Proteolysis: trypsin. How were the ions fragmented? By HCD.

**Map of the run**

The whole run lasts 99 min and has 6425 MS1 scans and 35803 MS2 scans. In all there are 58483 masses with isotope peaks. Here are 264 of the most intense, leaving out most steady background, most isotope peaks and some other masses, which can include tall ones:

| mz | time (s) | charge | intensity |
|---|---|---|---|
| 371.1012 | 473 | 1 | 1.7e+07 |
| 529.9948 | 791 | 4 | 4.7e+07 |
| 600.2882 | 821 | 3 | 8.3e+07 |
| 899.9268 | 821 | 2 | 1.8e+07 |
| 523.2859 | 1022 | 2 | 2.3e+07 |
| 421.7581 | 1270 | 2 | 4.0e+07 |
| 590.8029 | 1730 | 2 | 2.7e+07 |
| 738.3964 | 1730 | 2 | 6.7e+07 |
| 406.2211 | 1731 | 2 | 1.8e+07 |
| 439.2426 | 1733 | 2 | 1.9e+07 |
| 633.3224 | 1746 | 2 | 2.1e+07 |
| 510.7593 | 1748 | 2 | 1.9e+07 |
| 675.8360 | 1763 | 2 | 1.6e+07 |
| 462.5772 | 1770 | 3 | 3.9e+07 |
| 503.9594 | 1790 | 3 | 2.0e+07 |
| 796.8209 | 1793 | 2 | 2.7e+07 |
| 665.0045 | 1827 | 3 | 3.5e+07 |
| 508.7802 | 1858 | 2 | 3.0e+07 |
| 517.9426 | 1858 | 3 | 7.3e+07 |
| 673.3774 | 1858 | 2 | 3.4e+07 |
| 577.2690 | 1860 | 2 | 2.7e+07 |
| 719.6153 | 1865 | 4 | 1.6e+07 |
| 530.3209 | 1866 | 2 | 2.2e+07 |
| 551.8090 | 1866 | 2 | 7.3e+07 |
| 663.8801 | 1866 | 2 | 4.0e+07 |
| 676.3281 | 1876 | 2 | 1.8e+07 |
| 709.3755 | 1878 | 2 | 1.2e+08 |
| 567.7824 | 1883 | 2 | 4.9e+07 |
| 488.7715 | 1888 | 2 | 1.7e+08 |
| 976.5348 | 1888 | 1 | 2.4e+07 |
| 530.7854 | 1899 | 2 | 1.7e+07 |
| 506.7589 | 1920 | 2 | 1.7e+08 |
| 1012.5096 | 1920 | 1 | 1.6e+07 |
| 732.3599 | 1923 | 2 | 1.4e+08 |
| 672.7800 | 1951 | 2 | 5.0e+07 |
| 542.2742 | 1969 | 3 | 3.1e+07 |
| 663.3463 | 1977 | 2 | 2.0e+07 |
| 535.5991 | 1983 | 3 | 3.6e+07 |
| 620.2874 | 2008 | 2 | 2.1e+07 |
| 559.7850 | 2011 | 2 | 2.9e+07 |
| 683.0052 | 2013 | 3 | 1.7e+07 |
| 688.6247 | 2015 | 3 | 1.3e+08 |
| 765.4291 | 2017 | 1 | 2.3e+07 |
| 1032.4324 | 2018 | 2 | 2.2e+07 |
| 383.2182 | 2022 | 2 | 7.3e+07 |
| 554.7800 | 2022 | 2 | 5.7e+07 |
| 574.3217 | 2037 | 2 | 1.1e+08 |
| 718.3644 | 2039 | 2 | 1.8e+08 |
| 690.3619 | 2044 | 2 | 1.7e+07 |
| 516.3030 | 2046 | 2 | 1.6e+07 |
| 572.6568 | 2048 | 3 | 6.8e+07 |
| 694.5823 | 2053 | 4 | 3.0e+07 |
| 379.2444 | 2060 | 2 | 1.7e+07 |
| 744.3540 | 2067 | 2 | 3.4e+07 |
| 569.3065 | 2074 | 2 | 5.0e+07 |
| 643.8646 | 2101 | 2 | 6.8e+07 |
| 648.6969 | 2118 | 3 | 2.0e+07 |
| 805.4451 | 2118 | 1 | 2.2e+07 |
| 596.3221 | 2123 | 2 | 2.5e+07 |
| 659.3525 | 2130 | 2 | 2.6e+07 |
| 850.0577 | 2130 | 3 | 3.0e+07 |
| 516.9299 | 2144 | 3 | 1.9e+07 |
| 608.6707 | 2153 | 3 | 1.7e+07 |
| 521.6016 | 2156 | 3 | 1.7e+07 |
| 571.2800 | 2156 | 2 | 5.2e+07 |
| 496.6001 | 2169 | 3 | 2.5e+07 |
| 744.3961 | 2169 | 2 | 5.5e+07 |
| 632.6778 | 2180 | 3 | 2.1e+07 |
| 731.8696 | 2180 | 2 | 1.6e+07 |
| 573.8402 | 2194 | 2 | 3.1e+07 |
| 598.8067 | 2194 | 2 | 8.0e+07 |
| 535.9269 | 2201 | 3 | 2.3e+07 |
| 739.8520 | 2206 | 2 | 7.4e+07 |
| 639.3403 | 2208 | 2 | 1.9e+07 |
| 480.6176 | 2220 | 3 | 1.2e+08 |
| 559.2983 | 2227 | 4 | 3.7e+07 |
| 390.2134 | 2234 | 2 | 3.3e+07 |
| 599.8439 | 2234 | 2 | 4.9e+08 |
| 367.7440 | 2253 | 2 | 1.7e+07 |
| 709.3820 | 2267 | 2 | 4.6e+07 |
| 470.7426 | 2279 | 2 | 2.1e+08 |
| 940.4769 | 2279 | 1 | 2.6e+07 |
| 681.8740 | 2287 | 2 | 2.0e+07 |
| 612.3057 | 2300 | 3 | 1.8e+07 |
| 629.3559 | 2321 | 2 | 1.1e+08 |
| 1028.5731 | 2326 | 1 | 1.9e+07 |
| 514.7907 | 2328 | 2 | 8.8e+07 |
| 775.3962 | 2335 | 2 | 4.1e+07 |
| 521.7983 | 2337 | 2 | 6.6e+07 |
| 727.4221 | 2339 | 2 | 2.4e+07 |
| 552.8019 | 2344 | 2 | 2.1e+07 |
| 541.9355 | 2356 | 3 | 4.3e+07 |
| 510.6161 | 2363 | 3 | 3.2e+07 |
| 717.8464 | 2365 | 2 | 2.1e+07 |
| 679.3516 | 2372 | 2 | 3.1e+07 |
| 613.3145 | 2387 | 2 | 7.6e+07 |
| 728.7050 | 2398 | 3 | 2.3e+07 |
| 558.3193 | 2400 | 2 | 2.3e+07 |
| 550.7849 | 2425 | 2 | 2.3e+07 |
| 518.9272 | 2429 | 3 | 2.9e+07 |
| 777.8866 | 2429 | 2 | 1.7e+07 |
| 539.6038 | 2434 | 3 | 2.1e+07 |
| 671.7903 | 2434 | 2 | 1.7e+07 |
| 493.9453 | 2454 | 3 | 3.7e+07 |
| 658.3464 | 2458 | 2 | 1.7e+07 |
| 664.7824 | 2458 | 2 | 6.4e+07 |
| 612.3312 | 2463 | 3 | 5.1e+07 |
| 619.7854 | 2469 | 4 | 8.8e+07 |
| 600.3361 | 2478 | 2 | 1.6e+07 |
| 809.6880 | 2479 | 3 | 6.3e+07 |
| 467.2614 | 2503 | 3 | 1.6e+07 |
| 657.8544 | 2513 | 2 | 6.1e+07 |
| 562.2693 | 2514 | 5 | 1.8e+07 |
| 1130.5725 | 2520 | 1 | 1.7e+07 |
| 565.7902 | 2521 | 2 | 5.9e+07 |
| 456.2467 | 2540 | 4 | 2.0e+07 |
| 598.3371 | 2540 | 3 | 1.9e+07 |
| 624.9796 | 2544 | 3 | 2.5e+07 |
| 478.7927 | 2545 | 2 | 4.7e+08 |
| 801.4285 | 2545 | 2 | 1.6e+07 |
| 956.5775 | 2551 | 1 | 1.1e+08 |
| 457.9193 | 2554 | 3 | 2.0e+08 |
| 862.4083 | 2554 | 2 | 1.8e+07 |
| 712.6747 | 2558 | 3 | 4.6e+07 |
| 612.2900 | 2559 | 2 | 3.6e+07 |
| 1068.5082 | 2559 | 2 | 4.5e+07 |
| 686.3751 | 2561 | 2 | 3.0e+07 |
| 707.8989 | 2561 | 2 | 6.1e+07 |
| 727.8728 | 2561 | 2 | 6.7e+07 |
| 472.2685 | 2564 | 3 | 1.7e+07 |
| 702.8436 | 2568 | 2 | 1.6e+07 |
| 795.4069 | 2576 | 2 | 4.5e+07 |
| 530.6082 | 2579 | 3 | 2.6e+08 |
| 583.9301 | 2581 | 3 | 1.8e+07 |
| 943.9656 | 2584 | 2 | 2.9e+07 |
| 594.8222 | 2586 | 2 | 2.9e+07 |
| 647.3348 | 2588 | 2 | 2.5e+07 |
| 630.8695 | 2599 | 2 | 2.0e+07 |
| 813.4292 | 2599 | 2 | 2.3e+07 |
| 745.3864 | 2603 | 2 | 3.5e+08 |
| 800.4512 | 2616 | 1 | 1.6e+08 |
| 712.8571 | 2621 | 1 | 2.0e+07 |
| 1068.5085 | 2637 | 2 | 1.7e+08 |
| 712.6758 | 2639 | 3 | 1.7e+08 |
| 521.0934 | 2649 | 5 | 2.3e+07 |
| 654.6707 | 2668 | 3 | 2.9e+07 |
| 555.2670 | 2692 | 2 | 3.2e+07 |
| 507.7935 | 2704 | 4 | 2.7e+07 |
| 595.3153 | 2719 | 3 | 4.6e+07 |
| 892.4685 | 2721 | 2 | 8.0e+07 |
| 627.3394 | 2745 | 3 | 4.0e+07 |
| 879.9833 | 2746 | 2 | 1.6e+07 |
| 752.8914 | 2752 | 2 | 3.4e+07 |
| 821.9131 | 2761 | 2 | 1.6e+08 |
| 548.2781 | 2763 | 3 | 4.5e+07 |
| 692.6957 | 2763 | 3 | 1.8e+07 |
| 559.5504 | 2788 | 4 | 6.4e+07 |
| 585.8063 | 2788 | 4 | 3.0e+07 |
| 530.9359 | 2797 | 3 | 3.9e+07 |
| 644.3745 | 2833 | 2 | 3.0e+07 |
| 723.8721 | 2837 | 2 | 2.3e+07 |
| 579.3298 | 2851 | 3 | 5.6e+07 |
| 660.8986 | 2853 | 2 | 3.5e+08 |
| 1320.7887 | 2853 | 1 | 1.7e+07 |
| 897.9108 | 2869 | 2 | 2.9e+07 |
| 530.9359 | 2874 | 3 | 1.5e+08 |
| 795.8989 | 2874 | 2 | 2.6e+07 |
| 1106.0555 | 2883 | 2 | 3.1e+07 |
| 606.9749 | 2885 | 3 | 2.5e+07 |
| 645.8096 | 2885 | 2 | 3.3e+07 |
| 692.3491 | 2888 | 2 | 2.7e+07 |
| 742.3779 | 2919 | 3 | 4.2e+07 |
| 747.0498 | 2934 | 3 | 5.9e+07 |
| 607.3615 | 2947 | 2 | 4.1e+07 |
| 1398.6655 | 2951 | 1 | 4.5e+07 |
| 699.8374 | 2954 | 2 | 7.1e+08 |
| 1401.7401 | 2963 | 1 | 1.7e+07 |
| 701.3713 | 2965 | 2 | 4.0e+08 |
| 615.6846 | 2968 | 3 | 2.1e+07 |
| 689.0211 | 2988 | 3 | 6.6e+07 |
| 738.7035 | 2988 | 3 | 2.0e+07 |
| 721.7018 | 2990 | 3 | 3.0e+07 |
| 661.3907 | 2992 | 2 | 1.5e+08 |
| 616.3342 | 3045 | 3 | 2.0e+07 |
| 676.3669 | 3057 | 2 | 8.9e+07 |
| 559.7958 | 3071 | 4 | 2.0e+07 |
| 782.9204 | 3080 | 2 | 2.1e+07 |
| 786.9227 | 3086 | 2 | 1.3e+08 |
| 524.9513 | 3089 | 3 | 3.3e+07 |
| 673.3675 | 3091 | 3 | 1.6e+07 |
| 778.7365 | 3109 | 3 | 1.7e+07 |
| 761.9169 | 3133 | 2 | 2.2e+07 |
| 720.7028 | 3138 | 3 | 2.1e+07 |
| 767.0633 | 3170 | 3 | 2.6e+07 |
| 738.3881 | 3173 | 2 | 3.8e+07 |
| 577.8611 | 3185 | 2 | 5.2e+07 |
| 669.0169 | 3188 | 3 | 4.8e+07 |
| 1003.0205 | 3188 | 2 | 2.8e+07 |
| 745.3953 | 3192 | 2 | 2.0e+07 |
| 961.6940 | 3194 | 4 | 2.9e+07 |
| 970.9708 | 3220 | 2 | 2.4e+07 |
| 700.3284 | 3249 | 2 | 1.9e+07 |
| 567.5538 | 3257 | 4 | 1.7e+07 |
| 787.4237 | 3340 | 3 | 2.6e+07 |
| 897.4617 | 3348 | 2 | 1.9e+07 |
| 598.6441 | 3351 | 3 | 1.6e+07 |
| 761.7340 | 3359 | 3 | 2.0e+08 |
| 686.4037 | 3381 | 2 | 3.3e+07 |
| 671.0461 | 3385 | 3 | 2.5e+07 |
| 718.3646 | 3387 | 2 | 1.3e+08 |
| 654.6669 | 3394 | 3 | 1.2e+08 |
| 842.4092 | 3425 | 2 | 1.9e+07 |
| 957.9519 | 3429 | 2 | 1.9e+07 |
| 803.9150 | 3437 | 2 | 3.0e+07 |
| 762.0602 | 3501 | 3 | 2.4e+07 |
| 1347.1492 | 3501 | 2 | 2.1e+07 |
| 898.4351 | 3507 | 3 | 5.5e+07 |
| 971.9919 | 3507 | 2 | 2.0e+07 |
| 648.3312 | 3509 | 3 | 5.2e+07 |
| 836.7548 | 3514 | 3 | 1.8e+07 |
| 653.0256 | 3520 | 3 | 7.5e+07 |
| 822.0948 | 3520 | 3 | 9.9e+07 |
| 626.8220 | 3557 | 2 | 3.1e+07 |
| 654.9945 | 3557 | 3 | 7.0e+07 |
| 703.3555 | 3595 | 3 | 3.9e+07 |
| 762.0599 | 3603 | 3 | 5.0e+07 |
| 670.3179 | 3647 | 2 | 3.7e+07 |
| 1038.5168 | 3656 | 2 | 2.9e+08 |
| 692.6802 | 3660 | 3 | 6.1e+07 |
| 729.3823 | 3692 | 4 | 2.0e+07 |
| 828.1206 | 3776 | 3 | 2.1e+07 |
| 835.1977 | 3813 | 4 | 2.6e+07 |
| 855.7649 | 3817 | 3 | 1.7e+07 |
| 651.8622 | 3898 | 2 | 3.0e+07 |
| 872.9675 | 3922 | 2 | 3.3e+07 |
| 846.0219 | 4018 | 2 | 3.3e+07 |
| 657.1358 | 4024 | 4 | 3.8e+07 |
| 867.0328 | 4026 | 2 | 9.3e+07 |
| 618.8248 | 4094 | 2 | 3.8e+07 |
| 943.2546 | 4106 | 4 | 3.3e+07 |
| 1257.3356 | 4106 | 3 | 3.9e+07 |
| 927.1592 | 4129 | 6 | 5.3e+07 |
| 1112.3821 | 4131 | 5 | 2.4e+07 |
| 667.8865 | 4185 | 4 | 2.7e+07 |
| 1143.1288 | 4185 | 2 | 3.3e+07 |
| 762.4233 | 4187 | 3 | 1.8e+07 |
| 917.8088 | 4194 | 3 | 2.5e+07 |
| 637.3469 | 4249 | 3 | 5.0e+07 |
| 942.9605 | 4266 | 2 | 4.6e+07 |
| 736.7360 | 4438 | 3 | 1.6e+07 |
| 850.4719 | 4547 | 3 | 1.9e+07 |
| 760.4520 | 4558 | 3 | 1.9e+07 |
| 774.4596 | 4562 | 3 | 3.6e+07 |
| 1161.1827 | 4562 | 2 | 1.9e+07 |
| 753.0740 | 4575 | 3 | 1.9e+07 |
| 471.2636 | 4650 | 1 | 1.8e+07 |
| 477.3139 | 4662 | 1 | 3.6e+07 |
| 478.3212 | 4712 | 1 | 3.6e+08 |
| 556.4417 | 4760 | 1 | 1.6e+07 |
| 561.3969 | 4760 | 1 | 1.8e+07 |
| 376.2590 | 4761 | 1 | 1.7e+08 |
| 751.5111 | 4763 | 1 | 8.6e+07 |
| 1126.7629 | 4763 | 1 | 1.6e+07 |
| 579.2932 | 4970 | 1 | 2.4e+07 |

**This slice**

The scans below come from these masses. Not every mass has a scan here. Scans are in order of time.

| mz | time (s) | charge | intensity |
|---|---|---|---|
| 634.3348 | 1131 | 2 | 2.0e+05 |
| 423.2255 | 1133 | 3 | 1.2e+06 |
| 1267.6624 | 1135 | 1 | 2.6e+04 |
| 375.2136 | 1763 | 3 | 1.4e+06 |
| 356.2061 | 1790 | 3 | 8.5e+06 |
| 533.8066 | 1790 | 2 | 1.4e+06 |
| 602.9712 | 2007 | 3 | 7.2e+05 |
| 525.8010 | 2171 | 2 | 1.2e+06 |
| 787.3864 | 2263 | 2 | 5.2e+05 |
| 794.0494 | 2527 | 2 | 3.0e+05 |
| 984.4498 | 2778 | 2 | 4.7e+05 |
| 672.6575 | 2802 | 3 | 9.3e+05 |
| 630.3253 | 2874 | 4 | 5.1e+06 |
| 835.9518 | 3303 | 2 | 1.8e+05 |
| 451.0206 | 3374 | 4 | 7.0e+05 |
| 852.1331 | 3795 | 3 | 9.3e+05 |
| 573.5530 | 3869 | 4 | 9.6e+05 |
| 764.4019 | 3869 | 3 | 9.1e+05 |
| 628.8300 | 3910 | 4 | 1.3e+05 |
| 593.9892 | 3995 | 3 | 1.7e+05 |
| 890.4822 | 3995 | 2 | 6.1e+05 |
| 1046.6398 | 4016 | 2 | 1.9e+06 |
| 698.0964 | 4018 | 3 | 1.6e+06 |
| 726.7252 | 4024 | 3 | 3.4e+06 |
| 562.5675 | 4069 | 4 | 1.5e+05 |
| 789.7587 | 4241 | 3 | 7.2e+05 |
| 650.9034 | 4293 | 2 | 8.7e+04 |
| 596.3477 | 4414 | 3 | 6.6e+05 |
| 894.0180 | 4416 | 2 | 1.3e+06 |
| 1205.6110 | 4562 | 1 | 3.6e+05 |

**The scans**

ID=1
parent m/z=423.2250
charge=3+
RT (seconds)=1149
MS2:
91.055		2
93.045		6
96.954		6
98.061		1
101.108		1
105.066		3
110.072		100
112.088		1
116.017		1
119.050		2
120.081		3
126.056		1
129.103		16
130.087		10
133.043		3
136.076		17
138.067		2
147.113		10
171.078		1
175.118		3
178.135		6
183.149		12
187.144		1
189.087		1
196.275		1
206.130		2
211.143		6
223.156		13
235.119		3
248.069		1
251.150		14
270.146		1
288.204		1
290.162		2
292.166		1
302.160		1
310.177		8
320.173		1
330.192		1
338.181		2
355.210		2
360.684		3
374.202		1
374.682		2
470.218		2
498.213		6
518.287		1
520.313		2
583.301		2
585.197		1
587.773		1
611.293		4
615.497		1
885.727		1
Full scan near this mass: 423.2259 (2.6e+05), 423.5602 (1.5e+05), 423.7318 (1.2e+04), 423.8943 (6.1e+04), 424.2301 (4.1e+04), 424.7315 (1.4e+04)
Proposed peptide: HLSC[Carbamidomethyl]LHPIYK, firm, 99%
Assigned peaks:
101.108: imm(K)
110.072: imm(H)
129.103: y1-H2O
130.087: y1-NH3
133.043: imm(C(cam))
136.076: imm(Y)
147.113: y1
183.149: int. PI-CO
211.143: int. PI
223.156: a2
235.119: int. HP
248.069: int. SC[Carbamidomethyl]
251.150: b2
292.166: y2-H2O
310.177: y2
320.173: b3-H2O
338.181: b3
374.682: b6++
470.218: a4
498.213: b4
520.313: y4
583.301: a5
611.293: b5

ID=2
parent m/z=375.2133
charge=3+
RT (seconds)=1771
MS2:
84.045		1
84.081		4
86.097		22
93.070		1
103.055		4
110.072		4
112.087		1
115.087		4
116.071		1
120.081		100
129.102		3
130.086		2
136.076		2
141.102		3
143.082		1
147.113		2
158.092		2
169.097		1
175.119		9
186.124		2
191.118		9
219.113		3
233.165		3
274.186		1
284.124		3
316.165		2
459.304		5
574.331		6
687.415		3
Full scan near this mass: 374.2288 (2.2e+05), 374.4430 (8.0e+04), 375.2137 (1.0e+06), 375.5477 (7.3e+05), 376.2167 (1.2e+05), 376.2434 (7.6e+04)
Proposed peptide: FAAFIDK[Carbamidomethyl]VR, fair, 75%
Assigned peaks:
86.097: imm(L/I)
112.087: imm(R-NH3)
115.087: int. AA-CO
120.081: imm(F)
143.082: int. AA
158.092: y1-NH3
175.119: y1
191.118: a2
219.113: b2
274.186: y2
459.304: y3
574.331: y4
687.415: y5

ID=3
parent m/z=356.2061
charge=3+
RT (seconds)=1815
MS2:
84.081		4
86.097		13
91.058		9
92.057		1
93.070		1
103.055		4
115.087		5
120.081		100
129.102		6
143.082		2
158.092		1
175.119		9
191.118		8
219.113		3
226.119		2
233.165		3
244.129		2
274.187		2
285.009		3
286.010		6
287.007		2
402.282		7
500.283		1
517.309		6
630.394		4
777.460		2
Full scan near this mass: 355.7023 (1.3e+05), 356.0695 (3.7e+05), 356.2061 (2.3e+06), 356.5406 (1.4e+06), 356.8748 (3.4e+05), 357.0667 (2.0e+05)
Proposed peptide: FAAFIDKVR, firm, 99%
Assigned peaks:
84.081: imm(K-NH3)
86.097: imm(L/I)
115.087: int. AA-CO
120.081: imm(F)
143.082: int. AA
158.092: y1-NH3
175.119: y1
191.118: a2
219.113: b2
244.129: int. DK
274.187: y2
402.282: y3
500.283: y4-NH3
517.309: y4
630.394: y5
777.460: y6

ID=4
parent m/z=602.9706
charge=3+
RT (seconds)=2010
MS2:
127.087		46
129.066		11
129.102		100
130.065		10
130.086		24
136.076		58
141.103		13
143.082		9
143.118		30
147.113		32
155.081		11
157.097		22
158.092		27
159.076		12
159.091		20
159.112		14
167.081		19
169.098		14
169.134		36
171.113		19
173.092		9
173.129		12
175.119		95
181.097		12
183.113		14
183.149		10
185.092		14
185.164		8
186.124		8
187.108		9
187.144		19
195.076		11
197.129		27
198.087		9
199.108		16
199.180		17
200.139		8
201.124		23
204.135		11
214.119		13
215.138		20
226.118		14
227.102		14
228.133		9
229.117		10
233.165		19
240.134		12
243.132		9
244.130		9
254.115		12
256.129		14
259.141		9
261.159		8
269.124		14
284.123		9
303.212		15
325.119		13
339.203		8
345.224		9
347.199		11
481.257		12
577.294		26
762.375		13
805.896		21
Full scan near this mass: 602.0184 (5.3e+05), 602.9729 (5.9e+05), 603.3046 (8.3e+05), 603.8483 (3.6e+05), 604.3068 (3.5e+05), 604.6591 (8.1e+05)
Proposed peptide: VPSSVNFDRLDTEATR, good, 90%
Assigned peaks:
158.092: y1-NH3
169.134: a2
175.119: y1
197.129: b2
259.141: y2-NH3
481.257: y8++
577.294: y5
762.375: y13++
805.896: y14++

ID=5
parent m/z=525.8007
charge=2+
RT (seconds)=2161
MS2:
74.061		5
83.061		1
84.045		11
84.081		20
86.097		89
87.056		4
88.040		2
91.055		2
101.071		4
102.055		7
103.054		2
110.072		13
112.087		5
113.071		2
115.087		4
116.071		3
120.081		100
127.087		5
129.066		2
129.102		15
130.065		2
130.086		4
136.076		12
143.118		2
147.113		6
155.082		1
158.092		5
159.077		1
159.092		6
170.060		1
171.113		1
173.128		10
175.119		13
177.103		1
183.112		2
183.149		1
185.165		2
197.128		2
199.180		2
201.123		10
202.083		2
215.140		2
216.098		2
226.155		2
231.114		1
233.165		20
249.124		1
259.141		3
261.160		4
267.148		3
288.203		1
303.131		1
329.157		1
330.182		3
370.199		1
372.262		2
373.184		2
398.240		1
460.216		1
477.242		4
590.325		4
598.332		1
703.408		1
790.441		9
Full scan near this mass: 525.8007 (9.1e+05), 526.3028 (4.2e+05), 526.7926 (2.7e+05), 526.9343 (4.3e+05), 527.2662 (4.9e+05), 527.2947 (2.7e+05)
Proposed peptide: FISLISNTR, firm, 99%
Assigned peaks:
74.061: imm(T)
86.097: imm(L/I)
87.056: imm(N)
112.087: imm(R-NH3)
120.081: imm(F)
158.092: y1-NH3
173.128: int. IS-CO
175.119: y1
183.112: int. IS-H2O
201.123: int. IS
202.083: int. SN
216.098: int. NT
233.165: a2
259.141: y2-NH3
261.160: b2
303.131: int. SNT
330.182: b3-H2O
373.184: y3-NH3
460.216: y4-NH3
477.242: y4
590.325: y5
703.408: y6
790.441: y7

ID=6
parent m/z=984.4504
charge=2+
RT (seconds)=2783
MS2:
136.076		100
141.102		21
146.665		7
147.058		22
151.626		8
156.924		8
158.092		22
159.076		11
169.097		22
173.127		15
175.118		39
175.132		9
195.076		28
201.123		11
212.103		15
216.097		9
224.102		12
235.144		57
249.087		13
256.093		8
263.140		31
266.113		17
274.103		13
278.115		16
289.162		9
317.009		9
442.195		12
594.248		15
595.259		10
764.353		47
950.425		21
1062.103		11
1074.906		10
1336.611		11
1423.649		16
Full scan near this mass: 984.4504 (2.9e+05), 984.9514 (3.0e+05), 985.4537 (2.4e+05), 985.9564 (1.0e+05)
Proposed peptide: VYNPASGESIADVAC[Propionamide]MGGR, speculative, 35%
Assigned peaks:
136.076: imm(Y)
141.102: int. PA-CO
158.092: y1-NH3
159.076: int. AS
169.097: int. PA
173.127: int. SI-CO
175.118: y1
201.123: int. SI
212.103: int. NP
216.097: int. ASG
235.144: a2
256.093: int. SGE-H2O
263.140: b2
274.103: int. SGE
278.115: int. YN
289.162: y3
442.195: int. PASGE
594.248: y5
764.353: y7
950.425: y9
1336.611: y13
1423.649: y14

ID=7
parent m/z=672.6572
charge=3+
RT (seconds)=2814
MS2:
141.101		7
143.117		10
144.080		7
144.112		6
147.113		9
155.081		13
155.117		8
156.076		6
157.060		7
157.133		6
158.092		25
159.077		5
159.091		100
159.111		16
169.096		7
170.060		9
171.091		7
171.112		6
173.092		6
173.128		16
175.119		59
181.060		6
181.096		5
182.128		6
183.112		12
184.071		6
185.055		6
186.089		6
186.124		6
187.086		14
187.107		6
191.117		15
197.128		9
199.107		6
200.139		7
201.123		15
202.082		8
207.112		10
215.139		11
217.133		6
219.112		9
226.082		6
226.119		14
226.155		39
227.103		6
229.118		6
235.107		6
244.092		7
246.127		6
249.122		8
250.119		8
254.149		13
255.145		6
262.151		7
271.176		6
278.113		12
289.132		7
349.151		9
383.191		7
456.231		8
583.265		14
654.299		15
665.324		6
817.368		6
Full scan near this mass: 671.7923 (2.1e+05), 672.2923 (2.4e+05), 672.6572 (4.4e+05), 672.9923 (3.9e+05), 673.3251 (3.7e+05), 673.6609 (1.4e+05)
Proposed peptide: no peptide assigned

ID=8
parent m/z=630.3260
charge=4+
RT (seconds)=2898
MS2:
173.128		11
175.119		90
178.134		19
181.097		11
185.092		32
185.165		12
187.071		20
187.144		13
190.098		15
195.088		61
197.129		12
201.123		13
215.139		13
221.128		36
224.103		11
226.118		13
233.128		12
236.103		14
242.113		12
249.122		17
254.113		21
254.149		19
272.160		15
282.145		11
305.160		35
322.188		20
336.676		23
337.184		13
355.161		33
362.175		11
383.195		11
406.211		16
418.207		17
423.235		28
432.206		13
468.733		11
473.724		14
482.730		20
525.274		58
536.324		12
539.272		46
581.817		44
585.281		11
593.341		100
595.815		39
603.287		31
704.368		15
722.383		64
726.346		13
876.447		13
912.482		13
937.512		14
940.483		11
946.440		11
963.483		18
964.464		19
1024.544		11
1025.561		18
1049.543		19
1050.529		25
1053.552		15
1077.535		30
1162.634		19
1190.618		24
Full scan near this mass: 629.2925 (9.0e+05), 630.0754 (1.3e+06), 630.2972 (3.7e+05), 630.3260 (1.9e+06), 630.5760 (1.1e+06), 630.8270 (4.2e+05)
Proposed peptide: unknown

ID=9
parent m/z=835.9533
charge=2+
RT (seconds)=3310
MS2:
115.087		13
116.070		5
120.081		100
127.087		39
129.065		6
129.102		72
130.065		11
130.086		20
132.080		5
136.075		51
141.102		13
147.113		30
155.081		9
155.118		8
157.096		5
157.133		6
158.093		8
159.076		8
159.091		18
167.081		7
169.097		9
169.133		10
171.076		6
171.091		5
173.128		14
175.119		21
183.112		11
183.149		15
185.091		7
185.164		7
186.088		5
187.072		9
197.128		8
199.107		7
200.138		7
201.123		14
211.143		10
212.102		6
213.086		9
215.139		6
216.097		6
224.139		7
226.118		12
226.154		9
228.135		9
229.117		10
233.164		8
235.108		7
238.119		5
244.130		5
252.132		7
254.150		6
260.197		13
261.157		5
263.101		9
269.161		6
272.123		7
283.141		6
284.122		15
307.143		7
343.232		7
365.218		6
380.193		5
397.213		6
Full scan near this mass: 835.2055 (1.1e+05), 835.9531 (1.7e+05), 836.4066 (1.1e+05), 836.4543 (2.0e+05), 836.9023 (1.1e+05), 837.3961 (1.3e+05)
Proposed peptide: no peptide assigned

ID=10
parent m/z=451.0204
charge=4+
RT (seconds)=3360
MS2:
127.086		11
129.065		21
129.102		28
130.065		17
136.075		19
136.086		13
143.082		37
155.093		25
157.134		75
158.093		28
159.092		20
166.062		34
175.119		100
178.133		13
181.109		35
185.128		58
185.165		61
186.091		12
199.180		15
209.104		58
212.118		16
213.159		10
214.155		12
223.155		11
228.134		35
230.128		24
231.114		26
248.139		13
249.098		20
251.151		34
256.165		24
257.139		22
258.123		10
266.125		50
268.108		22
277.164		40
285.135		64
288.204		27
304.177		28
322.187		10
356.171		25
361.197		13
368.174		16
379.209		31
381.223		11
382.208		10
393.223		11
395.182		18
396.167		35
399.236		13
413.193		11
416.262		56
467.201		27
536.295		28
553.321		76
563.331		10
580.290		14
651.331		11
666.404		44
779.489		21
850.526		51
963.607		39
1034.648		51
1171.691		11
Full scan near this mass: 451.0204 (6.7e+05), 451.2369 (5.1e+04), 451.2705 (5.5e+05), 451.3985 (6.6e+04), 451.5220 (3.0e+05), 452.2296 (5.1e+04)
Proposed peptide: AALVQFHALALLHQIR, firm, 99%
Assigned peaks:
143.082: b2
158.093: y1-NH3
175.119: y1
256.165: b3
277.164: y4++
288.204: y2
322.187: int. HAL
356.171: int. FHA
379.209: int. LHQ
393.223: int. HALA
399.236: y3-NH3
413.193: int. QFH
416.262: y3
536.295: y4-NH3
553.321: y4
666.404: y5
779.489: y6
850.526: y7
963.607: y8
1034.648: y9

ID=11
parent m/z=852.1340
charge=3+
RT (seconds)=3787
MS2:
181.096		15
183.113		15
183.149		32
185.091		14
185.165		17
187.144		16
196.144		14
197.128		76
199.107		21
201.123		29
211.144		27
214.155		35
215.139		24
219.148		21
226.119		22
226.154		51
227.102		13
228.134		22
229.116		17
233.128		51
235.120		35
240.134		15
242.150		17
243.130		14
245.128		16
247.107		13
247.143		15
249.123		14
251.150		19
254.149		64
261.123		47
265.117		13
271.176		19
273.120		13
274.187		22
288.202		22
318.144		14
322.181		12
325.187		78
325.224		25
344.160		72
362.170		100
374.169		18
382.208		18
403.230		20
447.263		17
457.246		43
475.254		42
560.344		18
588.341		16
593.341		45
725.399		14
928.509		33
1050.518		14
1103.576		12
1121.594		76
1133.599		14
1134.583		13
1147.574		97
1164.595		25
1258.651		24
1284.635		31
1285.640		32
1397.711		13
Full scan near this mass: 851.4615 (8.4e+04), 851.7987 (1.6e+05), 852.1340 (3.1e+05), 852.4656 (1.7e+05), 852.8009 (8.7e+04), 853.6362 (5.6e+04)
Proposed peptide: none found

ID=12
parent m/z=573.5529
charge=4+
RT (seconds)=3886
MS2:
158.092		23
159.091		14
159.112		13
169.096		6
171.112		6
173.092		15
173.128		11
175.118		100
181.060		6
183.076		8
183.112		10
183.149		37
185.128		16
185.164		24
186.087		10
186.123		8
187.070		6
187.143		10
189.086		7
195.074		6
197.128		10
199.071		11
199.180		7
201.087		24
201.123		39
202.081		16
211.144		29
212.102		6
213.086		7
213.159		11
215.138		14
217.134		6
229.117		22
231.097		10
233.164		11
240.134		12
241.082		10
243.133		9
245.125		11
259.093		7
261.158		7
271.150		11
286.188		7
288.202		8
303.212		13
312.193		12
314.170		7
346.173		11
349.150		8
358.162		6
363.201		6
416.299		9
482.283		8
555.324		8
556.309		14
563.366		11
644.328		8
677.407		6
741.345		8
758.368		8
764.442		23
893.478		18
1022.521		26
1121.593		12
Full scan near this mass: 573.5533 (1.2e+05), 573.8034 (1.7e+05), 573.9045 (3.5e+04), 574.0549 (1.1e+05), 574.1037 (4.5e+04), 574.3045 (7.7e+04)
Proposed peptide: KSDLEANVEALVEESNFLKR, firm, 99%
Assigned peaks:
158.092: y1-NH3
175.118: y1
286.188: y2-NH3
303.212: y2
314.170: int. LEA
349.150: int. SNF
358.162: int. DLE
416.299: y3
563.366: y4
644.328: b6
677.407: y5
741.345: b7-NH3
758.368: b7
764.442: y6
893.478: y7
1022.521: y8
1121.593: y9

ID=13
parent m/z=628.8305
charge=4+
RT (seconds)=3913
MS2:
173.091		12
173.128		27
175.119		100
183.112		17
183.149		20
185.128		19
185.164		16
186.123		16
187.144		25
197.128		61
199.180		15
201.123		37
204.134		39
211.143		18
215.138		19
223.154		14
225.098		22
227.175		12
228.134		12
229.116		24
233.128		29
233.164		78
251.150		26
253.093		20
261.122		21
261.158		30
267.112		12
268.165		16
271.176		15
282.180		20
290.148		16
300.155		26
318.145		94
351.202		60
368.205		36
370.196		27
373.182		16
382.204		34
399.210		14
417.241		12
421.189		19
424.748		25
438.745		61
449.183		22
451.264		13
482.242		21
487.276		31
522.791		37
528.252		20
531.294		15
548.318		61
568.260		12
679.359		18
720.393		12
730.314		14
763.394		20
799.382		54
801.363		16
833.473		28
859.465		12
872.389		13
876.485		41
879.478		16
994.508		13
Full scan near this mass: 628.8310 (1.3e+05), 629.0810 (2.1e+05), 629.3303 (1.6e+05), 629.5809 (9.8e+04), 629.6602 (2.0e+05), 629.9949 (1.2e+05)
Proposed peptide: HLHK[Carbamyl]GFLPAIC[Carbamidomethyl]SLPVPGYMFGK, speculative, 35%
Assigned peaks:
186.123: y2-H2O
204.134: y2
223.154: a2
251.150: b2
282.180: int. LPA
300.155: b5-NH3++
318.145: int. PGY
351.202: y3
370.196: b3-H2O
382.204: b6++
438.745: b7++
449.183: int. PGYM
482.242: y4
487.276: b8++
522.791: b9++
763.394: b6
799.382: y7
859.465: b7-NH3
876.485: b7

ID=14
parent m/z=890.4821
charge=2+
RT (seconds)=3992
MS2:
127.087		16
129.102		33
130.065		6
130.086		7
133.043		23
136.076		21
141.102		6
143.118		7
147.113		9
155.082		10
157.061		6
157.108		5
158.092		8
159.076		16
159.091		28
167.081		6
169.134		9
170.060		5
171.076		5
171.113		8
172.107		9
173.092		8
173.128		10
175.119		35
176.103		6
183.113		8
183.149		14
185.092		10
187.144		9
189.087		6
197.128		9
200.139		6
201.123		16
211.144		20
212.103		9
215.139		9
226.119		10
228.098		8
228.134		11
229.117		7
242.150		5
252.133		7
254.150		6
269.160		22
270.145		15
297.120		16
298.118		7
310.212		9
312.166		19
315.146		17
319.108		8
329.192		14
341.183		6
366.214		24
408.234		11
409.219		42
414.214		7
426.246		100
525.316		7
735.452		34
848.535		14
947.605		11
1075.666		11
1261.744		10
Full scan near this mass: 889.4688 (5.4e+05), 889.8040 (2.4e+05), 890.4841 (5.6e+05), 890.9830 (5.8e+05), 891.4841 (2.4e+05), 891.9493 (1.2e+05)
Proposed peptide: TGC[Carbamidomethyl]SLWQVLPLVPPGR, firm, 99%
Assigned peaks:
127.087: int. PG-CO
133.043: imm(C(cam))
155.082: int. PG
157.108: y1-H2O
158.092: y1-NH3
159.076: b2
159.091: imm(W)
169.134: int. VP-CO
173.128: int. SL-CO
175.119: y1
183.113: int. SL-H2O
183.149: int. LP-CO
197.128: int. VP
200.139: int. QV-CO
201.123: int. SL
211.144: int. LP
228.134: int. QV
252.133: int. PPG
310.212: int. VLP
312.166: y3-NH3
315.146: int. WQ
319.108: b3
329.192: y3
408.234: y4-H2O
409.219: y4-NH3
414.214: int. WQV
426.246: y4
525.316: y5
735.452: y7
848.535: y8
947.605: y9
1075.666: y10
1261.744: y11

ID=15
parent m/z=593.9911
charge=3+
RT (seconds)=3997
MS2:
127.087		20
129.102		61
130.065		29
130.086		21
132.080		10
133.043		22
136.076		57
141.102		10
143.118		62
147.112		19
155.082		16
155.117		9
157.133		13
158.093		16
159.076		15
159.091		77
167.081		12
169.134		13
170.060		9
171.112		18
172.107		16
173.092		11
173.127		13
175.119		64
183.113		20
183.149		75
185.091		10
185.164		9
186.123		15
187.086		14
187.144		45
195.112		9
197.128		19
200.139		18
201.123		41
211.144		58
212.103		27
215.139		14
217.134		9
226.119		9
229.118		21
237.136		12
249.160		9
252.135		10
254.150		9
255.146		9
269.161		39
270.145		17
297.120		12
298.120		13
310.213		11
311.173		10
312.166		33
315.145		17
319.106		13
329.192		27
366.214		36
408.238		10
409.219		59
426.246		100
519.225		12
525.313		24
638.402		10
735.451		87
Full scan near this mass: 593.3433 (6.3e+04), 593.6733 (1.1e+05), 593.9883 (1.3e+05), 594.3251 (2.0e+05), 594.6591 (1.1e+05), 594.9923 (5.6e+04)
The same neutral mass as scan 14, at another charge and at about the same time. Shared peaks include scan 14's b2, b3, y1, y3, y4, y5 and y7.
Proposed peptide: TGC[Carbamidomethyl]SLWQVLPLVPPGR, firm, 99%
Assigned peaks:
133.043: imm(C(cam))
158.093: y1-NH3
159.076: b2
159.091: imm(W)
175.119: y1
252.135: int. PPG
310.213: int. VLP
312.166: y3-NH3
319.106: b3
329.192: y3
408.238: y4-H2O
409.219: y4-NH3
426.246: y4
519.225: b5
525.313: y5
638.402: y6
735.451: y7

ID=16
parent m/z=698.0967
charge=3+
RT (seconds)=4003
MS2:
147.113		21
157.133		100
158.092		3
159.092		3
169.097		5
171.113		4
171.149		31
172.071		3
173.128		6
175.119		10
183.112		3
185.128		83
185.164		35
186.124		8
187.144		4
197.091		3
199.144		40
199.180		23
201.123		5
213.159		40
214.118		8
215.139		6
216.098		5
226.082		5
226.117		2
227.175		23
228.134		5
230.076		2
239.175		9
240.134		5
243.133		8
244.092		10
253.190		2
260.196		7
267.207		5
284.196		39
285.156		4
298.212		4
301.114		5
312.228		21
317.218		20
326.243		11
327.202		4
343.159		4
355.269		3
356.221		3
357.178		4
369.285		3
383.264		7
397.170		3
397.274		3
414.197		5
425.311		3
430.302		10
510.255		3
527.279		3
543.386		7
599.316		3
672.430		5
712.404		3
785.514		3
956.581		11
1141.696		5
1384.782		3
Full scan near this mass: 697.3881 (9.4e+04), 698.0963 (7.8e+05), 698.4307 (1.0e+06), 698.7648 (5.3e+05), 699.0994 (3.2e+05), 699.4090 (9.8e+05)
Proposed peptide: AIVVLLVNEGKGNLELLGLK, firm, 99%
Assigned peaks:
147.113: y1
157.133: a2
171.113: int. LG
171.149: int. VV-CO
172.071: int. GN
185.128: b2
185.164: int. IV-CO
186.124: int. GK
199.144: int. VV
199.180: int. LL-CO
213.159: int. IV
214.118: int. VN
215.139: int. LE-CO
216.098: int. NE-CO
226.082: int. NE-H2O
227.175: int. LL
228.134: int. NL
243.133: int. LE
244.092: int. NE
260.196: y2
284.196: b3
285.156: int. GNL
301.114: int. NEG
312.228: int. IVV
317.218: y3
326.243: int. VLL
327.202: int. LVN
343.159: int. VNE
355.269: a4
356.221: int. LEL
357.178: int. NLE
383.264: b4
414.197: int. GNLE
425.311: int. IVVL
430.302: y4
543.386: y5
672.430: y6
785.514: y7
956.581: y9
1141.696: y11
1384.782: y13

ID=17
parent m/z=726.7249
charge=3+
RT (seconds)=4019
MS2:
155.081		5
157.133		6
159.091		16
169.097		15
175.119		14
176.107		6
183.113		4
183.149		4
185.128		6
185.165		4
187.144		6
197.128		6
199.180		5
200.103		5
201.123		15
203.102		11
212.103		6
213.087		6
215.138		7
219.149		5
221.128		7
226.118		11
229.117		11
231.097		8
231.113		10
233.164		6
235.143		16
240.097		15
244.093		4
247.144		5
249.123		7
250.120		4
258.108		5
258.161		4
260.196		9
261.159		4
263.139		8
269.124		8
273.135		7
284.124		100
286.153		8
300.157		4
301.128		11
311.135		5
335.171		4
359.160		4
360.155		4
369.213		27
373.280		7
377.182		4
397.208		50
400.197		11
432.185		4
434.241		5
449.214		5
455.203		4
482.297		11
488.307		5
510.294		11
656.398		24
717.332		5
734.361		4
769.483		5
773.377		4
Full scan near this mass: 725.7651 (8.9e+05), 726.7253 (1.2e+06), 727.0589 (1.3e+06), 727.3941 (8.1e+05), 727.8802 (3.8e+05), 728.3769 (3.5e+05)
Proposed peptide: VYK[Carbamyl]NWVFTEQALPADLIK, tentative, 40%
Assigned peaks:
159.091: imm(W)
187.144: y3++
235.143: a2
260.196: y2
263.139: b2
373.280: y3
434.241: b3
488.307: y4
656.398: y6
717.332: b5-NH3
734.361: b5
769.483: y7

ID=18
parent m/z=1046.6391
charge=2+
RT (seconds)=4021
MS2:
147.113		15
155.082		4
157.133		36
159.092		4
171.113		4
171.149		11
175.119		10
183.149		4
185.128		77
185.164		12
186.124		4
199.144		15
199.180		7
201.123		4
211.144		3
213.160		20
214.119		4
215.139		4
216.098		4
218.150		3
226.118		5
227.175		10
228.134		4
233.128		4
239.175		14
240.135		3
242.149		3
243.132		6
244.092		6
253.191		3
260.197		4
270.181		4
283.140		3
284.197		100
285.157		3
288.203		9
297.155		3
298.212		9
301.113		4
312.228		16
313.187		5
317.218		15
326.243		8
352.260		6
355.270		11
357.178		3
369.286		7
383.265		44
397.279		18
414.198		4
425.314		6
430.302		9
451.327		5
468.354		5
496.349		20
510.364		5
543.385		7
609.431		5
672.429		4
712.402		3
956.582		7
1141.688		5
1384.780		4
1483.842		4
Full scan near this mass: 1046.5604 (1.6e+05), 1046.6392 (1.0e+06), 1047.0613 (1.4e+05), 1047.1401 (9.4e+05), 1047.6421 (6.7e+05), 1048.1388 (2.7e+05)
Same neutral mass as scan 16, at another charge and at about the same time. Shared peaks include that scan's y2, y3, y4, y5, y6, y9, y11 and y13.
Proposed peptide: AIVVLLVNEGKGNLELLGLK, firm, 99%
Assigned peaks:
147.113: y1
157.133: a2
171.113: int. LG
171.149: int. VV-CO
185.128: b2
185.164: int. IV-CO
186.124: int. GK
199.144: int. VV
199.180: int. LL-CO
213.160: int. IV
214.119: int. VN
215.139: int. LE-CO
216.098: int. NE-CO
227.175: int. LL
228.134: int. NL
243.132: int. LE
244.092: int. NE
260.197: y2
284.197: b3
285.157: int. GNL
301.113: int. NEG
312.228: int. IVV
317.218: y3
326.243: int. VLL
355.270: a4
357.178: int. NLE
383.265: b4
397.279: int. LLGL
414.198: int. GNLE
425.314: int. IVVL
430.302: y4
468.354: a5
496.349: b5
543.385: y5
609.431: b6
672.429: y6
956.582: y9
1141.688: y11
1384.780: y13
1483.842: y14

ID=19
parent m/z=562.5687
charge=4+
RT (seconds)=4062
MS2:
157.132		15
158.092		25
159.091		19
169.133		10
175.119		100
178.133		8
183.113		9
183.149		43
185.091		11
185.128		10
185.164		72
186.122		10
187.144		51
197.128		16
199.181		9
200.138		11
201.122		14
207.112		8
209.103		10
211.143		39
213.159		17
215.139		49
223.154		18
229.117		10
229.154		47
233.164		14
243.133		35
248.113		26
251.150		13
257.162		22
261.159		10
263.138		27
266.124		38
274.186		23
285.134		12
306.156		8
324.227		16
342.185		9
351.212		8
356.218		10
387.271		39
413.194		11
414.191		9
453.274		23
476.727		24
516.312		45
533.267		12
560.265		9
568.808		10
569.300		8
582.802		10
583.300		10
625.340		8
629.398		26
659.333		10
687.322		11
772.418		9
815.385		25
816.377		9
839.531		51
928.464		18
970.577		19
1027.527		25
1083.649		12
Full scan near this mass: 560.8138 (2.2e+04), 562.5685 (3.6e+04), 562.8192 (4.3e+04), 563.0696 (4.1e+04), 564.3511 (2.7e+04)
Proposed peptide: IVGAHFFSPAHLMPLLEIVR, good, 85%
Assigned peaks:
158.092: y1-NH3
175.119: y1
185.164: a2
213.159: b2
257.162: y2-NH3
266.124: int. GAH
274.186: y2
306.156: int. PAH
324.227: int. PLL
342.185: int. LMP
356.218: int. LLE
387.271: y3
413.194: int. GAHF
516.312: y4
582.802: b11++
583.300: b11++ isotope
625.340: b6
629.398: y5
772.418: b7
839.531: y7
970.577: y8
1027.527: b10
1083.649: y9

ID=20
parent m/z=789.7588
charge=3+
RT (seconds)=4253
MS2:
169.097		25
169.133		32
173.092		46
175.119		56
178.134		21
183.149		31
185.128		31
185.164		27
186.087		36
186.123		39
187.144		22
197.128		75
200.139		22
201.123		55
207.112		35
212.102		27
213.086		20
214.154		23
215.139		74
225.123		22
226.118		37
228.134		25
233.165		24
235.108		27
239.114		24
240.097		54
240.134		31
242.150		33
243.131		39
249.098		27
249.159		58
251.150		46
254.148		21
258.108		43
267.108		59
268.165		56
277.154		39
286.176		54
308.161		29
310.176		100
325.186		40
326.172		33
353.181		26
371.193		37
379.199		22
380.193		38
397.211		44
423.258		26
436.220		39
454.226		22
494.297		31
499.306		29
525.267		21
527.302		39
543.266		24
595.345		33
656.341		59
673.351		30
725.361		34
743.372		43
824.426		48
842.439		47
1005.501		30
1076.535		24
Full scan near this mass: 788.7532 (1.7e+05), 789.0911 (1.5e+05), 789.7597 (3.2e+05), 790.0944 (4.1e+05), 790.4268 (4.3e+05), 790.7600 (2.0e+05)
Proposed peptide: LYLHESVYANVLEQLTALYK, firm, 99%
Assigned peaks:
249.159: a2
268.165: int. LTA-H2O
277.154: b2
286.176: int. LTA
310.176: y2
353.181: int. LEQ-H2O
371.193: int. LEQ
380.193: int. LHE
423.258: y3
494.297: y4
527.302: b4
595.345: y5
656.341: b5
725.361: b6-H2O
743.372: b6
824.426: b7-H2O
842.439: b7
1005.501: b8
1076.535: b9

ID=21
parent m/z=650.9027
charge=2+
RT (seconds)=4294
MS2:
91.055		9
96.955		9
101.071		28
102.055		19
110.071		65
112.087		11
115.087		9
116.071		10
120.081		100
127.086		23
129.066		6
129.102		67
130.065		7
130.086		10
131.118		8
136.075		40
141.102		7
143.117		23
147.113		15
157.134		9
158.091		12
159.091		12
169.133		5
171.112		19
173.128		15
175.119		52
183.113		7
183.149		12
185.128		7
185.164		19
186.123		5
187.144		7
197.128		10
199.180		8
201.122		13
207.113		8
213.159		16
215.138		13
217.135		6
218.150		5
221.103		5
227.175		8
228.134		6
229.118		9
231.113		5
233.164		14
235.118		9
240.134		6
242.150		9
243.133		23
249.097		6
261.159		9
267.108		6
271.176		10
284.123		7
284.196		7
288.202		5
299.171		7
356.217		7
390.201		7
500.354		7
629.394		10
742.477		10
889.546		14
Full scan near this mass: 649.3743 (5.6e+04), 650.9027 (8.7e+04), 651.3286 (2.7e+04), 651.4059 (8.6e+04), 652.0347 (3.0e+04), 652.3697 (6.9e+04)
Proposed peptide: LGLQFIELVLR, firm, 99%
Assigned peaks:
101.071: imm(Q)
102.055: imm(E)
112.087: imm(R-NH3)
120.081: imm(F)
143.117: a2
158.091: y1-NH3
171.112: b2
175.119: y1
271.176: y2-NH3
284.196: b3
288.202: y2
299.171: int. GLQ
356.217: int. IEL
390.201: int. FIE
500.354: y4
629.394: y5
742.477: y6
889.546: y7

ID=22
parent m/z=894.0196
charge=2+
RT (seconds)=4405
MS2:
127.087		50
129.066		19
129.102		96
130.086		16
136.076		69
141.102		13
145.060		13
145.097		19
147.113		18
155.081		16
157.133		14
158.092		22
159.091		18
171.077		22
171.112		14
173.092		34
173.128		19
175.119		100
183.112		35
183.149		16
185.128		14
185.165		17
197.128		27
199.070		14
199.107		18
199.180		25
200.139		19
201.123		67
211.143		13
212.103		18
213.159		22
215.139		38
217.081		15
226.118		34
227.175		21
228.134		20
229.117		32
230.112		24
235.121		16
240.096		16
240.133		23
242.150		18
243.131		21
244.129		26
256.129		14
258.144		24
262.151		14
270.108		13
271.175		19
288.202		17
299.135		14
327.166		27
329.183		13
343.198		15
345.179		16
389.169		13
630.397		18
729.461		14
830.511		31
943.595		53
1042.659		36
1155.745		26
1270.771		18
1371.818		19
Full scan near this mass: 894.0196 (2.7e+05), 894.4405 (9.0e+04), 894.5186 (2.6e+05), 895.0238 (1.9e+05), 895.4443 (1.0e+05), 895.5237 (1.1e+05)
Proposed peptide: SGVTATDLVLTVTQILR, firm, 99%
Assigned peaks:
145.060: b2
158.092: y1-NH3
175.119: y1
226.118: b3-H2O
240.133: int. GVT-H2O
244.129: b3
258.144: int. GVT
271.175: y2-NH3
288.202: y2
327.166: b4-H2O
329.183: int. VTQ
343.198: int. TQI
345.179: b4
389.169: int. TATD
630.397: y5
729.461: y6
830.511: y7
943.595: y8
1042.659: y9
1155.745: y10
1270.771: y11
1371.818: y12

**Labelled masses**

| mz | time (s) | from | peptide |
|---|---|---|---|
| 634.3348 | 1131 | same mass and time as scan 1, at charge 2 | HLSC[Carbamidomethyl]LHPIYK |
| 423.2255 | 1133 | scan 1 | HLSC[Carbamidomethyl]LHPIYK |
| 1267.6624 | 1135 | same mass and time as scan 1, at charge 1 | HLSC[Carbamidomethyl]LHPIYK |
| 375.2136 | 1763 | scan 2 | FAAFIDK[Carbamidomethyl]VR (uncertain) |
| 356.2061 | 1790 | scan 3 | FAAFIDKVR |
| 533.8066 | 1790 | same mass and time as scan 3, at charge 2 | FAAFIDKVR |
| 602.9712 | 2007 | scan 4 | VPSSVNFDRLDTEATR |
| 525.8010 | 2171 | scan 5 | FISLISNTR |
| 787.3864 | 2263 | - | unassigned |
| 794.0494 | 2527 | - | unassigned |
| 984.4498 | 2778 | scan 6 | VYNPASGESIADVAC[Propionamide]MGGR (only a guess) |
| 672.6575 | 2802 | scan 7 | unassigned |
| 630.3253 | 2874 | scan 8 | unassigned |
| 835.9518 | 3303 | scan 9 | unassigned |
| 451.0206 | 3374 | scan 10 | AALVQFHALALLHQIR |
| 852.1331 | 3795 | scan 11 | unassigned |
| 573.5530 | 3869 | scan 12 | KSDLEANVEALVEESNFLKR |
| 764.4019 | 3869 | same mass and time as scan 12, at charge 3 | KSDLEANVEALVEESNFLKR |
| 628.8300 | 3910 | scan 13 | HLHK[Carbamyl]GFLPAIC[Carbamidomethyl]SLPVPGYMFGK (only a guess) |
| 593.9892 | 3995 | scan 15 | TGC[Carbamidomethyl]SLWQVLPLVPPGR |
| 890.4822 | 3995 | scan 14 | TGC[Carbamidomethyl]SLWQVLPLVPPGR |
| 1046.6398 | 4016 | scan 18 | AIVVLLVNEGKGNLELLGLK |
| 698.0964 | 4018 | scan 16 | AIVVLLVNEGKGNLELLGLK |
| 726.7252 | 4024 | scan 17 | VYK[Carbamyl]NWVFTEQALPADLIK (only a guess) |
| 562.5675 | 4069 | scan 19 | IVGAHFFSPAHLMPLLEIVR |
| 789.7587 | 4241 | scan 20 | LYLHESVYANVLEQLTALYK |
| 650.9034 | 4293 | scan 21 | LGLQFIELVLR |
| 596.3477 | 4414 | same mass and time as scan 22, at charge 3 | SGVTATDLVLTVTQILR |
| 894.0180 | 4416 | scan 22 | SGVTATDLVLTVTQILR |
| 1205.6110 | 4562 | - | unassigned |